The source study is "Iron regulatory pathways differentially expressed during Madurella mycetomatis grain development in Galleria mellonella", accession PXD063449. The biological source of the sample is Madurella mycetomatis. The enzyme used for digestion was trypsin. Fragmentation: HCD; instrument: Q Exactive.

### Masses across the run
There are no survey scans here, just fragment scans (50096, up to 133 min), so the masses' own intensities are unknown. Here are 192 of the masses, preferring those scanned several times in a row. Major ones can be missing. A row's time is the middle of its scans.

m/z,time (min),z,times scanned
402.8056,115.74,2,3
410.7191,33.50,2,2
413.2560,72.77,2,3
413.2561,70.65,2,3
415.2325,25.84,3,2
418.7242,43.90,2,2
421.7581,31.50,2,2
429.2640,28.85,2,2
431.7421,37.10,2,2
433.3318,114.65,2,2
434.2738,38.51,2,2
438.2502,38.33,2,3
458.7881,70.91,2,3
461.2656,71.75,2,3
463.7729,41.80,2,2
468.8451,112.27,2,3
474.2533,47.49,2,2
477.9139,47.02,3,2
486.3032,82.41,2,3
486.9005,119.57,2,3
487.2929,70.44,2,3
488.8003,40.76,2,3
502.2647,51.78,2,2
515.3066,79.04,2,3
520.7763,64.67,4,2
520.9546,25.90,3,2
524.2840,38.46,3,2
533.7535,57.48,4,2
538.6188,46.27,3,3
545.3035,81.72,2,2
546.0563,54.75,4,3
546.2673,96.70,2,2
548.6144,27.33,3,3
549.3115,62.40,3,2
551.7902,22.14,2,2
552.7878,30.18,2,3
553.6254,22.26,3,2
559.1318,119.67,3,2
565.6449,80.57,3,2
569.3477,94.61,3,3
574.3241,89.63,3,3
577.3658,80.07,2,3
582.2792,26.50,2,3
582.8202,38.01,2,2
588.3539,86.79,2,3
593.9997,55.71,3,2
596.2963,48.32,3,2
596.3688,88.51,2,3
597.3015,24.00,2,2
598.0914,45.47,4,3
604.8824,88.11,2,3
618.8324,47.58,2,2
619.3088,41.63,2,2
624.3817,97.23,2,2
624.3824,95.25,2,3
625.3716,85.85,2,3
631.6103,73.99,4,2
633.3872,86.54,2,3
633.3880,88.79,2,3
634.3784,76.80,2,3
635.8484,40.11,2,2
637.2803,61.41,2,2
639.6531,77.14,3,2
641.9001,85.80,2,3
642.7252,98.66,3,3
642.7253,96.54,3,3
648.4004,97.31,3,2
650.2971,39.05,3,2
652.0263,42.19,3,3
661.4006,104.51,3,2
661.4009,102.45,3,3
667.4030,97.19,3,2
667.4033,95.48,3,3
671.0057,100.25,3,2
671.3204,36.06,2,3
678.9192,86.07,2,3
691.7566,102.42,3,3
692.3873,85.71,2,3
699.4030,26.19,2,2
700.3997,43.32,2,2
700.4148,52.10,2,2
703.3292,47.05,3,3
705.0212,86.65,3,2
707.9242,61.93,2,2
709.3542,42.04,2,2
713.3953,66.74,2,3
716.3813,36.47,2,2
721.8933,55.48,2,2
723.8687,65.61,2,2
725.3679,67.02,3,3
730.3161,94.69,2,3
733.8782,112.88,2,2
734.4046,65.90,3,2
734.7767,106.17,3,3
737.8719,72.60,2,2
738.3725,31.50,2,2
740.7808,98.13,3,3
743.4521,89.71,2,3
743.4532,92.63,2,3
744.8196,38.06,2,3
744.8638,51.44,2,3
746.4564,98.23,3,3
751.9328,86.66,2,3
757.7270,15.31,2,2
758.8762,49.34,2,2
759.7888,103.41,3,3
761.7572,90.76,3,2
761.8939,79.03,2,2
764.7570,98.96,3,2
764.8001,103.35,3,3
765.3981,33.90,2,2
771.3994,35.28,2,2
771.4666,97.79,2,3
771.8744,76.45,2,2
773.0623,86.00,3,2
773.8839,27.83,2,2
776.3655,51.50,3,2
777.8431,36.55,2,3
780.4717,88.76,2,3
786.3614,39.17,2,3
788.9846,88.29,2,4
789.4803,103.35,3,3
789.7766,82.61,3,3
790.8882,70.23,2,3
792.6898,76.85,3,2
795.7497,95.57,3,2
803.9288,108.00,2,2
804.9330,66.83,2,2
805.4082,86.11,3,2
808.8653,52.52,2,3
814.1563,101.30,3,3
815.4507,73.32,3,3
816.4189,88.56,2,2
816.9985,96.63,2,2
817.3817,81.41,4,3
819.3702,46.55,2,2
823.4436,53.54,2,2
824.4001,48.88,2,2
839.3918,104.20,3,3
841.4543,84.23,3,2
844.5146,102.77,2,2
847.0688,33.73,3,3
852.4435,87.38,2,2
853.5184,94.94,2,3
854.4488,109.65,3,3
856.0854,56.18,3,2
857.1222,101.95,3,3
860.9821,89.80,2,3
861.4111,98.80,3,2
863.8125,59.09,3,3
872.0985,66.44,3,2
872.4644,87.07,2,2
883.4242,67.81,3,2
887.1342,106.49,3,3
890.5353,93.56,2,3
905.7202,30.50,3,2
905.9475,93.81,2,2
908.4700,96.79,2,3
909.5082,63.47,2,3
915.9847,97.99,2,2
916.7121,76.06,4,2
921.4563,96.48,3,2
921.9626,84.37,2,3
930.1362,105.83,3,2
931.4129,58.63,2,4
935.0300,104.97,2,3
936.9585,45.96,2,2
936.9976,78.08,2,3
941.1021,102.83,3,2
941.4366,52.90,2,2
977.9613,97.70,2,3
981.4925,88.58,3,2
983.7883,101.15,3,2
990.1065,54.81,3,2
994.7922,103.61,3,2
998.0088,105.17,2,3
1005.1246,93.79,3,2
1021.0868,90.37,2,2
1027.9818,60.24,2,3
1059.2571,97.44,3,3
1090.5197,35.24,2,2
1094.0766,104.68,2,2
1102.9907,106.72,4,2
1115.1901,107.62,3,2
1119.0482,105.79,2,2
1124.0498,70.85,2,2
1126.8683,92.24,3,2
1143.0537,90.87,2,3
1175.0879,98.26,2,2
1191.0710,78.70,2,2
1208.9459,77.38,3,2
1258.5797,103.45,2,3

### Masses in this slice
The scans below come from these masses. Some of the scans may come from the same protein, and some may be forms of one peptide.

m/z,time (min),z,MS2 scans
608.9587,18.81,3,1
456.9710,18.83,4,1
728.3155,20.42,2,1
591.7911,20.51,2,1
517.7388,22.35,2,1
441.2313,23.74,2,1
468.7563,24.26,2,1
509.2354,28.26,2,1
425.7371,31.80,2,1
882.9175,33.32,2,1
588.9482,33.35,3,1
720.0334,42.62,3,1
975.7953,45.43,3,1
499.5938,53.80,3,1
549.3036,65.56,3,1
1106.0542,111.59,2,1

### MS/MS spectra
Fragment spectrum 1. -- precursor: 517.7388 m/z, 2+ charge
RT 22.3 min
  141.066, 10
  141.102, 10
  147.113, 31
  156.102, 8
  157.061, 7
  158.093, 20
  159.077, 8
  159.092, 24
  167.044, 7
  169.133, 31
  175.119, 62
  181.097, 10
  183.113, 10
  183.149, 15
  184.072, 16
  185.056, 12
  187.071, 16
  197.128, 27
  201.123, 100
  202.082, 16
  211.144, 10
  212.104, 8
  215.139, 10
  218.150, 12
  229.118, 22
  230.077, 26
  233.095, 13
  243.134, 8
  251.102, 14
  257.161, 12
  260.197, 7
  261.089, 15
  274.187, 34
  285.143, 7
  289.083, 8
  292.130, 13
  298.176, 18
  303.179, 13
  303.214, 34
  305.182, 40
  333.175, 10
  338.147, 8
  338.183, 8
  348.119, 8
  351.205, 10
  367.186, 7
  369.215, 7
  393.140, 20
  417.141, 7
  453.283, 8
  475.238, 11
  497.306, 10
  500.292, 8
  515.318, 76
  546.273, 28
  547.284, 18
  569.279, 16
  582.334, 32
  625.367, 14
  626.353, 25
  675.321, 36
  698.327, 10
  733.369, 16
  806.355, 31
Likeliest peptide: DIMEAHYR
Certainty: 90%
Alternative assignments: none
From: Glutamine synthetase (MMYC01_206307, A0A175VX73)
Fragment ions: 201.123 [a2], 175.119 [y1], 675.321 [y5], 806.355 [y6], 546.273 [y4], 229.118 [b2], 158.093 [y1-NH3], 475.238 [y3], 338.183 [y2], 338.147 [internal-EAH]

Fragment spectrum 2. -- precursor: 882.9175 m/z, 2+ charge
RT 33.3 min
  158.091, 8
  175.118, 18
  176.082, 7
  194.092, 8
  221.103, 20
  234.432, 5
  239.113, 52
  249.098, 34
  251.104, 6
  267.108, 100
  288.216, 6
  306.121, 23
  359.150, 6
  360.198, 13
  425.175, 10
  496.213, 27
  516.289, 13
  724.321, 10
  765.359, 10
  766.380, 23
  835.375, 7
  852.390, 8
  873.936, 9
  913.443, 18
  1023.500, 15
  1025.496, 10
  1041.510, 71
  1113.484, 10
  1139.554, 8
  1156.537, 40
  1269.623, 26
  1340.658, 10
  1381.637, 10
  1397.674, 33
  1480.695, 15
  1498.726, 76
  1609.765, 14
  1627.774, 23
Likeliest peptide: HETGAIDQFSYGVANR
Certainty: 99%
Alternative assignments: none
From: Glutamine synthetase (MMYC01_206307, A0A175VX73)
Fragment ions: 267.108 [b2], 1498.726 [y14], 1041.510 [y9], 239.113 [a2], 1156.537 [y10], 249.098 [b2-H2O], 1397.674 [y13], 496.213 [b5], 1269.623 [y11], 766.380 [y7], 1627.774 [y15], 175.118 [y1], 913.443 [y8], 1023.500 [y9-H2O], 1609.765 [y15-H2O], 360.198 [y3], 516.289 [y5], 1340.658 [y12], 724.321 [b7], 425.175 [b4], 852.390 [b8], 158.091 [y1-NH3], 251.104 [internal-SY]

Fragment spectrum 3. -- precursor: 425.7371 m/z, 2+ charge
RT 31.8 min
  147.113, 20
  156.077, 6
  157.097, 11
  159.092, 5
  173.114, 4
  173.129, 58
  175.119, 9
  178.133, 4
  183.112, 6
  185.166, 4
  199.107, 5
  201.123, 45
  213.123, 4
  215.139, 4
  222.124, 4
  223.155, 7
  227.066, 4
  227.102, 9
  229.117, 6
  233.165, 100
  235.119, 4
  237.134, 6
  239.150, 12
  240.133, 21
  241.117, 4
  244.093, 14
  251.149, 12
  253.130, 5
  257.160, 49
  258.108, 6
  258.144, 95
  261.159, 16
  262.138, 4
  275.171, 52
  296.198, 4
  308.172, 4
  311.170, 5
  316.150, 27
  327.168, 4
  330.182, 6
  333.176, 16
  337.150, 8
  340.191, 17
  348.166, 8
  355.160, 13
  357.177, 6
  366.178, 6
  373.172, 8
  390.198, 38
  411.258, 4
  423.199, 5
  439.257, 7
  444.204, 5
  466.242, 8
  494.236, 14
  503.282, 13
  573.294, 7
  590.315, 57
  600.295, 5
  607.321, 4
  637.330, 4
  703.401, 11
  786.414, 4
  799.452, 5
Likeliest peptide: FLSLDQK
Certainty: 98%
Alternative assignments: none
From: Glutamine synthetase (MMYC01_206307, A0A175VX73)
Fragment ions: 233.165 [a2], 258.144 [y2-NH3], 173.129 [internal-LS-CO], 590.315 [y5], 275.171 [y2], 257.160 [y2-H2O], 201.123 [internal-LS], 390.198 [y3], 316.150 [internal-SLD], 147.113 [y1], 261.159 [b2], 244.093 [internal-DQ], 503.282 [y4], 703.401 [y6], 373.172 [y3-NH3], 573.294 [y5-NH3], 183.112 [internal-LS-H2O], 330.182 [b3-H2O], 357.177 [internal-LDQ], 229.117 [internal-LD]

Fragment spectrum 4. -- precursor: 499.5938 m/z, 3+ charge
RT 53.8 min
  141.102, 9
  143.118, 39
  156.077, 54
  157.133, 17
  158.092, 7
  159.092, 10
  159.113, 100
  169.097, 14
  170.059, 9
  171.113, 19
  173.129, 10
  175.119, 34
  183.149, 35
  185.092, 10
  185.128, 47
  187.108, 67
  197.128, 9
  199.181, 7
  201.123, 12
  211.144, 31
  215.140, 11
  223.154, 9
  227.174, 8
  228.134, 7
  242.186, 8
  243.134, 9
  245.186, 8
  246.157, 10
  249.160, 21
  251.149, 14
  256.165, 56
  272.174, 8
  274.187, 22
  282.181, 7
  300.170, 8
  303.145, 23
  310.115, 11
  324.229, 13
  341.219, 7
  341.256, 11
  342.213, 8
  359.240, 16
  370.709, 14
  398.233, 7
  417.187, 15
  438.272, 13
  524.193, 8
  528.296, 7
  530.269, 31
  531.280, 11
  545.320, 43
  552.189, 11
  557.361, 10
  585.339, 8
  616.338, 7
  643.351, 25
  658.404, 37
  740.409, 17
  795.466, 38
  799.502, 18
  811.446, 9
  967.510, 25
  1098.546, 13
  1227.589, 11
Likeliest peptide: VGIEMGDHLWIAR
Certainty: 99%
Alternative assignments: none
From: Glutamine synthetase (MMYC01_206307, A0A175VX73)
Fragment ions: 545.320 [y4], 795.466 [y6], 658.404 [y5], 175.119 [y1], 530.269 [b5], 967.510 [y8], 359.240 [y3], 1098.546 [y9], 1227.589 [y10], 310.115 [internal-GDH], 246.157 [y2], 159.092 [immonium W], 342.213 [y3-NH3], 242.186 [a3], 528.296 [y4-NH3], 158.092 [y1-NH3], 398.233 [y6^2+]

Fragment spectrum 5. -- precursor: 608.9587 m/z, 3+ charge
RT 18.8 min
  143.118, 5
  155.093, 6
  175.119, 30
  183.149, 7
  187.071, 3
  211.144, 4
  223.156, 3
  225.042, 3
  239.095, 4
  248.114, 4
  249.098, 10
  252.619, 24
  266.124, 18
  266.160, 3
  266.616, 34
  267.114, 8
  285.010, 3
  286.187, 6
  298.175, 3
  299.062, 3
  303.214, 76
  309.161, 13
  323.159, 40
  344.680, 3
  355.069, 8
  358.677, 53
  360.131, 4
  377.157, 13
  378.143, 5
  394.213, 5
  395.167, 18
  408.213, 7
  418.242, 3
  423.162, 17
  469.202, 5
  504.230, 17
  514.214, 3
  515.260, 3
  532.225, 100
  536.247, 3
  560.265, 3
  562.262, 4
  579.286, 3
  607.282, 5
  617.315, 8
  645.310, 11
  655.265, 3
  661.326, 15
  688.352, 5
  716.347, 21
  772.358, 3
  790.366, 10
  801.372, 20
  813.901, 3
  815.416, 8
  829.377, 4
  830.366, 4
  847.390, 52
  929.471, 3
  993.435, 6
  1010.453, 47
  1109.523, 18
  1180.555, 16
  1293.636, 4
Likeliest peptide: HQEHIAVYGEENDKR
Certainty: 99%
Alternative assignments: none
From: Glutamine synthetase (MMYC01_206307, A0A175VX73)
Fragment ions: 532.225 [b4], 303.214 [y2], 358.677 [b6^2+], 847.390 [y7], 1010.453 [y8], 323.159 [b5^2+], 266.616 [b4^2+], 175.119 [y1], 716.347 [b6], 395.167 [b3], 266.124 [b2], 1109.523 [y9], 504.230 [a4], 1180.555 [y10], 661.326 [y5], 377.157 [b3-H2O], 645.310 [b5], 249.098 [b2-NH3], 790.366 [y6], 617.315 [a5], 815.416 [b7], 408.213 [b7^2+], 993.435 [y8-NH3], 286.187 [y2-NH3], 378.143 [b3-NH3], 688.352 [a6], 830.366 [y7-NH3], 1293.636 [y11], 248.114 [b2-H2O], 829.377 [y7-H2O], 187.071 [internal-GE], 515.260 [y4-NH3], 418.242 [y3], 514.214 [b4-H2O], 772.358 [y6-H2O]

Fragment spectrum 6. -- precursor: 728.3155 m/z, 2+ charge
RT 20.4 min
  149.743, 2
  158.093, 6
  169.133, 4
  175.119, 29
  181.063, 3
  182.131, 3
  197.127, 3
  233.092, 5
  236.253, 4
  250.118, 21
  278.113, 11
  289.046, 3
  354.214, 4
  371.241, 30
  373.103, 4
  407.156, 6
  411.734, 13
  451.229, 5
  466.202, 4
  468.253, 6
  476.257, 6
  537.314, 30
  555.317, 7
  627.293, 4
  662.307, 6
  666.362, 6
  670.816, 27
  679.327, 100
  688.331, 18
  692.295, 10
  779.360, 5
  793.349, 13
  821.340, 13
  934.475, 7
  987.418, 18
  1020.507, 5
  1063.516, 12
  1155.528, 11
Likeliest peptide: no reliable match

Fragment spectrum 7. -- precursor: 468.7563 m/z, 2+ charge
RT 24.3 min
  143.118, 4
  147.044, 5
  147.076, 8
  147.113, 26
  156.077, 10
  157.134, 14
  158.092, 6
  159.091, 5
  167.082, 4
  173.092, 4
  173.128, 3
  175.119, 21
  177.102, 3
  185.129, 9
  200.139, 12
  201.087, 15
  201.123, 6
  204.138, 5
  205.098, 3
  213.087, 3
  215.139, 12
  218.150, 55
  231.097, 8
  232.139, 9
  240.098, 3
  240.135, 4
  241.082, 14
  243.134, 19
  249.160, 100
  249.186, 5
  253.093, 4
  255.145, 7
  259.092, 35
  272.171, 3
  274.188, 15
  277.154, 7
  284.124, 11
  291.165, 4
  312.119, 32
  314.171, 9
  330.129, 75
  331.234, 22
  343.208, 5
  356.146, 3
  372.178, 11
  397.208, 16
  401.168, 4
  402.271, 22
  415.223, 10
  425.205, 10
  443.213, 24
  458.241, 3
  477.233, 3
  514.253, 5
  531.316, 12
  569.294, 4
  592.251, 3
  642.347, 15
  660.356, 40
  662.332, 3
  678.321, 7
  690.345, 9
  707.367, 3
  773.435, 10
Likeliest peptide: YIEEAIAK
Certainty: 99%
Alternative assignments: none
From: Glutamine synthetase (MMYC01_206307, A0A175VX73)
Fragment ions: 249.160 [a2], 330.129 [internal-EEA], 218.150 [y2], 660.356 [y6], 312.119 [internal-EEA-H2O], 147.113 [y1], 443.213 [internal-IEEA], 402.271 [y4], 331.234 [y3], 642.347 [y6-H2O], 531.316 [y5], 200.139 [y2-H2O], 372.178 [internal-IEE], 773.435 [y7], 314.171 [internal-EAI], 277.154 [b2], 201.123 [y2-NH3]

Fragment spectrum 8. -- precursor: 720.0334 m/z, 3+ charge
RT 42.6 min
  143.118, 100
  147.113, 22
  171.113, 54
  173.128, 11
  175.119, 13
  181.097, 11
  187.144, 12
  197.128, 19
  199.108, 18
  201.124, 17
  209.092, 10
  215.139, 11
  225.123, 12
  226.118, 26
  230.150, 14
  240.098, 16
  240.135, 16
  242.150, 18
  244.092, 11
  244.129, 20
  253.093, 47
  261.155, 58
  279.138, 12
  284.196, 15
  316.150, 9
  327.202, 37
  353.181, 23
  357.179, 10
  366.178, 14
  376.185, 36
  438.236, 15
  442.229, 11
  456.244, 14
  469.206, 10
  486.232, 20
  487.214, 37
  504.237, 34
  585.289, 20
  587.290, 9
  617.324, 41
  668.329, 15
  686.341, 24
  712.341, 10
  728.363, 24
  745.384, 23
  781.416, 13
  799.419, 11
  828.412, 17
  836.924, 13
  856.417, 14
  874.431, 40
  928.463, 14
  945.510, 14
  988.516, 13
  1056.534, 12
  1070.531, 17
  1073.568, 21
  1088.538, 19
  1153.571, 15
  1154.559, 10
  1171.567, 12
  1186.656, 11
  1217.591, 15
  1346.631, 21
Likeliest peptide: no peptide assigned

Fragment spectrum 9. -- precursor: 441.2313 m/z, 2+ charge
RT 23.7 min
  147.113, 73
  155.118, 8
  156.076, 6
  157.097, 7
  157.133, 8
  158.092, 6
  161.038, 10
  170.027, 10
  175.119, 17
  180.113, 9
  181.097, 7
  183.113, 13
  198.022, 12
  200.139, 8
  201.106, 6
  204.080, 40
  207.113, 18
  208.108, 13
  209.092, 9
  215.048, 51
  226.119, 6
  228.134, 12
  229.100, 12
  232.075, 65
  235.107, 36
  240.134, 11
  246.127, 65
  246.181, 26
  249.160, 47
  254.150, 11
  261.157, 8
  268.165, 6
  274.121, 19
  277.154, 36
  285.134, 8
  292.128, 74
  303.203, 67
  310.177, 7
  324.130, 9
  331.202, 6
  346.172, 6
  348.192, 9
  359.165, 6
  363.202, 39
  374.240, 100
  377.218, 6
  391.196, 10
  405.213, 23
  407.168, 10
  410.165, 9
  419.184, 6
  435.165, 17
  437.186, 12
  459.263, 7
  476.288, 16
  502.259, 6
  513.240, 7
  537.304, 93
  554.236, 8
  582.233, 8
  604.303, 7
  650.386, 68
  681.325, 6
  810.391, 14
Likeliest peptide: AC[Carbamidomethyl]LYAGVK
Certainty: 70%
Alternative assignments: AC[Carbamidomethyl]IYAGVK (30%)
Mass alone cannot separate the I and L versions.
From: Glutamine synthetase (MMYC01_206307, A0A175VX73)
Fragment ions, assuming the first: 374.240 [y4], 537.304 [y5], 292.128 [internal-YAG], 147.113 [y1], 650.386 [y6], 303.203 [y3], 232.075 [b2], 204.080 [a2], 246.181 [y2], 405.213 [internal-LYAG], 228.134 [internal-AGV], 437.186 [internal-C[Carbamidomethyl]LY], 391.196 [internal-YAGV], 348.192 [internal-LYA]

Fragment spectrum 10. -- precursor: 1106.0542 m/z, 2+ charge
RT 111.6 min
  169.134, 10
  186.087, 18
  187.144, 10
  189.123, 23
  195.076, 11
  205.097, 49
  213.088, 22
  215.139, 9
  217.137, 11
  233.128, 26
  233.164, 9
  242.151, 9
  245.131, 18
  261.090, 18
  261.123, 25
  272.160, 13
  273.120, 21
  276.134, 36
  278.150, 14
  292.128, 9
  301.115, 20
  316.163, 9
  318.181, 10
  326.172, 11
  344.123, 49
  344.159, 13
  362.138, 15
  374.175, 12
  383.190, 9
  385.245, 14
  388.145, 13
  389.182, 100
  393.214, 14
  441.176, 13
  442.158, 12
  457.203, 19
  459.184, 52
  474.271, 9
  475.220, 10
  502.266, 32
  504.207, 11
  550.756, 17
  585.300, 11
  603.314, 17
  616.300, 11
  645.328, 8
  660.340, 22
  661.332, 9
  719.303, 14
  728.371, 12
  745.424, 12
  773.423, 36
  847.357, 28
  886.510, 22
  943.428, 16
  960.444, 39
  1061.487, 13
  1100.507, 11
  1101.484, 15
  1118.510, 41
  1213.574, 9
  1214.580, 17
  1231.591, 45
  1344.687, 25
Likeliest peptide: ASNADPYQITGIIMETIFGAV
Certainty: 99%
Alternative assignments: none
From: Glutamine synthetase (MMYC01_206307, A0A175VX73)
Fragment ions: 389.182 [internal-PYQ], 459.184 [b5], 1231.591 [b12], 1118.510 [b11], 960.444 [b9], 276.134 [internal-FGA], 502.266 [internal-PYQI], 847.357 [b8], 1344.687 [b13], 189.123 [y2], 660.340 [internal-PYQITG], 273.120 [b3], 301.115 [internal-NAD], 603.314 [internal-PYQIT], 1214.580 [b12-NH3], 943.428 [b9-NH3], 362.138 [internal-MET], 1101.484 [b11-NH3], 719.303 [b7], 385.245 [internal-ITGI], 393.214 [y4], 344.159 [b4], 441.176 [b5-H2O], 272.160 [internal-ITG], 1061.487 [b10], 388.145 [internal-SNAD], 442.158 [b5-NH3], 374.175 [internal-IME], 504.207 [internal-DPYQ], 1100.507 [b11-H2O], 318.181 [internal-IFG], 475.220 [internal-IMET], 316.163 [a4], 1213.574 [b12-H2O]

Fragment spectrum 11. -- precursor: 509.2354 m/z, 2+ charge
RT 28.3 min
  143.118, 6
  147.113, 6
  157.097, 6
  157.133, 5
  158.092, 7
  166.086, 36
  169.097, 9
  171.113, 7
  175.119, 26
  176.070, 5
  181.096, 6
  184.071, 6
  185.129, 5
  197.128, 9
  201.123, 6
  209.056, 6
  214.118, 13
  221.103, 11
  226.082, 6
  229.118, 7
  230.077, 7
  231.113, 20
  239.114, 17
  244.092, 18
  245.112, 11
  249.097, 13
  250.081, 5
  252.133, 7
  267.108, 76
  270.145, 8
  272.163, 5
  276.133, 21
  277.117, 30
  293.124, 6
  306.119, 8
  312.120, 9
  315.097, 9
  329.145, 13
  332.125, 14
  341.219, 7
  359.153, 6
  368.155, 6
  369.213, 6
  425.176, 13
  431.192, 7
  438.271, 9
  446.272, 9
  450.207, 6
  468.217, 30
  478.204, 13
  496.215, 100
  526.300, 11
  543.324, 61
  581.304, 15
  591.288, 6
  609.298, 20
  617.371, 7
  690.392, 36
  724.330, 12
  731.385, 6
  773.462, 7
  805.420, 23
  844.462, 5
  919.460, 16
Against scan 2, the neutral mass is about 747.36 Da lighter. The peaks in common include that scan's b2, b4, b5 and b7.
Likeliest peptide: HETGAIDQF
Certainty: 99%
Alternative assignments: none
From: Glutamine synthetase (MMYC01_206307, A0A175VX73)
Fragment ions: 496.215 [b5], 267.108 [b2], 166.086 [y1], 468.217 [a5], 277.117 [y2-NH3], 276.133 [y2-H2O], 609.298 [b6], 239.114 [a2], 581.304 [a6], 425.176 [b4], 249.097 [b2-H2O], 478.204 [b5-H2O], 724.330 [b7], 591.288 [b6-H2O], 368.155 [b3], 359.153 [internal-ETGA]

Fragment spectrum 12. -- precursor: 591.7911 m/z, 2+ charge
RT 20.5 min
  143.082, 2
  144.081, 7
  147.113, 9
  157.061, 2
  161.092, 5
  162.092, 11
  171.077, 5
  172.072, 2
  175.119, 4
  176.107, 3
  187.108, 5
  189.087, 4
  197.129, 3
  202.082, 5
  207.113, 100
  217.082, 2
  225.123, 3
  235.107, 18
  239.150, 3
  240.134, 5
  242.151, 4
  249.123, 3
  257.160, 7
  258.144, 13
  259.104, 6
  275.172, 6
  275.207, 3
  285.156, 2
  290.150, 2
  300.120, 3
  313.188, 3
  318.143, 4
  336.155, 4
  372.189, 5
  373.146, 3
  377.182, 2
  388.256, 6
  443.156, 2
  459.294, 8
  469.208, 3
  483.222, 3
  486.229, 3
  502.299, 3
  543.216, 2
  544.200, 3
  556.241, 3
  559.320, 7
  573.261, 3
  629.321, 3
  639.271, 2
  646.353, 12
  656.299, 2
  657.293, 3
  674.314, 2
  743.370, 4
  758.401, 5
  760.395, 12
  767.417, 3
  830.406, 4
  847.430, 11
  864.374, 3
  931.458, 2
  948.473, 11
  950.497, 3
Likeliest peptide: SFTSNSGNLQK
Certainty: 99%
Alternative assignments: none
From: Glutamine synthetase (MMYC01_206307, A0A175VX73)
Fragment ions: 207.113 [a2], 235.107 [b2], 258.144 [y2-NH3], 646.353 [y6], 760.395 [y7], 948.473 [y9], 847.430 [y8], 147.113 [y1], 559.320 [y5], 257.160 [y2-H2O], 259.104 [internal-NSG], 275.172 [y2], 388.256 [y3], 171.077 [internal-TS-H2O], 372.189 [y7-NH3^2+], 202.082 [internal-SN], 161.092 [internal-TS-CO], 189.087 [internal-TS], 336.155 [b3], 830.406 [y8-NH3], 743.370 [y7-NH3], 318.143 [b3-H2O], 242.151 [internal-LQ], 502.299 [y4], 373.146 [internal-NSGN], 629.321 [y6-NH3], 249.123 [internal-FT], 172.072 [internal-GN], 285.156 [internal-GNL]

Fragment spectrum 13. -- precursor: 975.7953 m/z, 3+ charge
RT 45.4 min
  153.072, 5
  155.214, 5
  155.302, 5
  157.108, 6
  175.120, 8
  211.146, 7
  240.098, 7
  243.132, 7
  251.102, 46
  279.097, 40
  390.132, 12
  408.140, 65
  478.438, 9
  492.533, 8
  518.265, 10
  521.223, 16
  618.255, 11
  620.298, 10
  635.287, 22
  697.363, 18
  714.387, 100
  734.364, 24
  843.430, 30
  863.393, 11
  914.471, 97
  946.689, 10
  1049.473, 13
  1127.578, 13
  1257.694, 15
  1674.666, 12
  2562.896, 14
Likeliest peptide: unidentified

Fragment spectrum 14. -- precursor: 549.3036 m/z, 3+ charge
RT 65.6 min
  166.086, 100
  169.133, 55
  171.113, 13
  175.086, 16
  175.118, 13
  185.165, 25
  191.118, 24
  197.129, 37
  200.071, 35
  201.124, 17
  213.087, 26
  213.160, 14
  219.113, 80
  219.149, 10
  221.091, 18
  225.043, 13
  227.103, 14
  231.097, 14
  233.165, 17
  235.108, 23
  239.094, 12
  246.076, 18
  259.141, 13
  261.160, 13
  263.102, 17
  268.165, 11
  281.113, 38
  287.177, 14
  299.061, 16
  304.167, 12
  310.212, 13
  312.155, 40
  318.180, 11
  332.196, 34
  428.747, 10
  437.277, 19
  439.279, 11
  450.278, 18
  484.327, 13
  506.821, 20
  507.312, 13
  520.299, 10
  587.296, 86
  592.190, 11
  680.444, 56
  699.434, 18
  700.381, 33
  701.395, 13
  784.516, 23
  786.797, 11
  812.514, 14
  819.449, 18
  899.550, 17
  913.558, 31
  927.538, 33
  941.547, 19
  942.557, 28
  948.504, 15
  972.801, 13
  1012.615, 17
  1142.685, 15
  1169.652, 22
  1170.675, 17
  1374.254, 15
Likeliest peptide: no confident match

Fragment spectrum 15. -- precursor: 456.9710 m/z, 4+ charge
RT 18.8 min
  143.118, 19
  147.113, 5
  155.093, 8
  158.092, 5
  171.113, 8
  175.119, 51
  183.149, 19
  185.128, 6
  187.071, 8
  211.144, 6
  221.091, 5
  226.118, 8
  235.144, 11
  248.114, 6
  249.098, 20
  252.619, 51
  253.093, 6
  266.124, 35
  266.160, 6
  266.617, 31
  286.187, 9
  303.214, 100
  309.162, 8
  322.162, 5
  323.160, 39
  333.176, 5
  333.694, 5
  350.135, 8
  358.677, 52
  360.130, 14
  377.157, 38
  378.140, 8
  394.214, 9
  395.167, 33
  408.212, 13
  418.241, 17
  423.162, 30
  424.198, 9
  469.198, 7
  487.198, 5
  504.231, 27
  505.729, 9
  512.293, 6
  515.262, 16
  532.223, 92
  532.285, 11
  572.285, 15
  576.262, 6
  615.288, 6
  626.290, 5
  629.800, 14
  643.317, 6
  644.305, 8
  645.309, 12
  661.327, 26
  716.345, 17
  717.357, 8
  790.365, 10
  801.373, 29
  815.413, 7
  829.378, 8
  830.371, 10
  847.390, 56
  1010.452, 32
The same neutral mass as scan 5, in a different charge state and at about the same time. The peaks in common include scan 5's b7^2+, y1, y2, y3, y5, y6, y7 and y8.
Likeliest peptide: HQEHIAVYGEENDKR
Certainty: 99%
Alternative assignments: none
From: Glutamine synthetase (MMYC01_206307, A0A175VX73)
Fragment ions: 303.214 [y2], 532.223 [b4], 847.390 [y7], 358.677 [b6^2+], 175.119 [y1], 323.160 [b5^2+], 377.157 [b3-H2O], 266.124 [b2], 395.167 [b3], 1010.452 [y8], 266.617 [b4^2+], 504.231 [a4], 661.327 [y5], 249.098 [b2-NH3], 143.118 [internal-AV-CO], 716.345 [b6], 418.241 [y3], 515.262 [y4-NH3], 408.212 [b7^2+], 645.309 [b5], 532.285 [y4], 830.371 [y7-NH3], 790.365 [y6], 505.729 [y8^2+], 286.187 [y2-NH3], 424.198 [y7^2+], 378.140 [b3-NH3], 829.378 [y7-H2O], 644.305 [y5-NH3], 187.071 [internal-GE], 350.135 [internal-YGE], 171.113 [internal-AV], 815.413 [b7], 643.317 [y5-H2O], 248.114 [b2-H2O], 185.128 [internal-IA], 322.162 [y5-H2O^2+], 221.091 [internal-YG], 158.092 [y1-NH3]

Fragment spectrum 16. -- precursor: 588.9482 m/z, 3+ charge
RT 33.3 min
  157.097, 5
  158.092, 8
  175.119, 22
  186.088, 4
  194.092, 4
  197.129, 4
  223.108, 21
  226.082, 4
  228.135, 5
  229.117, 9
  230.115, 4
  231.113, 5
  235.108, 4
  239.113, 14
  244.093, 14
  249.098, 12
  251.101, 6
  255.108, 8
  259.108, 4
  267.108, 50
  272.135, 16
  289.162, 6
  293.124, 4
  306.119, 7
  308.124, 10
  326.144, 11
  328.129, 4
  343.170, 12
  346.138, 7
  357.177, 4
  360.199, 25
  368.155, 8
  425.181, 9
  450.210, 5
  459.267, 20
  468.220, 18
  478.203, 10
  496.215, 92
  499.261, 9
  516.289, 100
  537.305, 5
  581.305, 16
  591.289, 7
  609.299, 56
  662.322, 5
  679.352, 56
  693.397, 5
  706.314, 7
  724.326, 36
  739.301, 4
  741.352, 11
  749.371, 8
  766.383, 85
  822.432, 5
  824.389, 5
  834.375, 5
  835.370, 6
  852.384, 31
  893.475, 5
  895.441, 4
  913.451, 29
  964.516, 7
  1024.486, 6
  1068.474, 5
The same neutral mass as scan 2, at another charge and at about the same time. Shared peaks include scan 2's b5, b7, b8, y1, y3, y5, y7 and y8.
Likeliest peptide: HETGAIDQFSYGVANR
Certainty: 99%
Alternative assignments: none
From: Glutamine synthetase (MMYC01_206307, A0A175VX73)
Fragment ions: 516.289 [y5], 496.215 [b5], 766.383 [y7], 609.299 [b6], 679.352 [y6], 267.108 [b2], 724.326 [b7], 852.384 [b8], 913.451 [y8], 360.199 [y3], 175.119 [y1], 223.108 [internal-SY-CO], 459.267 [y4], 468.220 [a5], 272.135 [y2-NH3], 581.305 [a6], 244.093 [internal-DQ], 239.113 [a2], 343.170 [y3-NH3], 249.098 [b2-H2O], 741.352 [y14-NH3^2+], 478.203 [b5-H2O], 308.124 [internal-SYG], 499.261 [y5-NH3], 425.181 [b4], 229.117 [internal-ID], 368.155 [b3], 158.092 [y1-NH3], 706.314 [b7-H2O], 591.289 [b6-H2O], 289.162 [y2], 251.101 [internal-SY], 1024.486 [y9-NH3], 228.135 [internal-GVA], 157.097 [internal-GV], 662.322 [y6-NH3], 834.375 [b8-H2O], 824.389 [a8], 1068.474 [b10-H2O], 230.115 [internal-TGA], 895.441 [y8-H2O], 186.088 [internal-AN], 357.177 [internal-IDQ], 235.108 [internal-FS]
Likely also present: ITAAEGVGGLYK [z=2] - 537.305 [y5], 693.397 [y7], 822.432 [y8], 893.475 [y9]

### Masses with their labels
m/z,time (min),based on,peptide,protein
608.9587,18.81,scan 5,HQEHIAVYGEENDKR,Glutamine synthetase (A0A175VX73)
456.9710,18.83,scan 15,HQEHIAVYGEENDKR,Glutamine synthetase (A0A175VX73)
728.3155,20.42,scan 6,unlabelled,-
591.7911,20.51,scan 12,SFTSNSGNLQK,Glutamine synthetase (A0A175VX73)
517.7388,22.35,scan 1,DIMEAHYR,Glutamine synthetase (A0A175VX73)
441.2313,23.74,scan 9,AC[Carbamidomethyl]LYAGVK (I or L uncertain),Glutamine synthetase (A0A175VX73)
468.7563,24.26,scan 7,YIEEAIAK,Glutamine synthetase (A0A175VX73)
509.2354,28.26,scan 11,HETGAIDQF,Glutamine synthetase (A0A175VX73)
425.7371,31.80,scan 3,FLSLDQK,Glutamine synthetase (A0A175VX73)
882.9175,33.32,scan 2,HETGAIDQFSYGVANR,Glutamine synthetase (A0A175VX73)
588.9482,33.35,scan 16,HETGAIDQFSYGVANR,Glutamine synthetase (A0A175VX73)
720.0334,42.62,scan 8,unlabelled,-
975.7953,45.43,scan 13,unlabelled,-
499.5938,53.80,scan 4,VGIEMGDHLWIAR,Glutamine synthetase (A0A175VX73)
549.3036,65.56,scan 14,unlabelled,-
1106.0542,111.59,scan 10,ASNADPYQITGIIMETIFGAV,Glutamine synthetase (A0A175VX73)

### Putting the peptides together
- Scans 1, 2, 3, 4, 5, 7, 9, 10, 11, 12, 15 and 16: 10 peptides of Glutamine synthetase (MMYC01_206307, A0A175VX73). These scans cover residues 9-26, 170-185, 215-227, 274-281, 286-300, 305-320 and 344-364 of its 364 residues.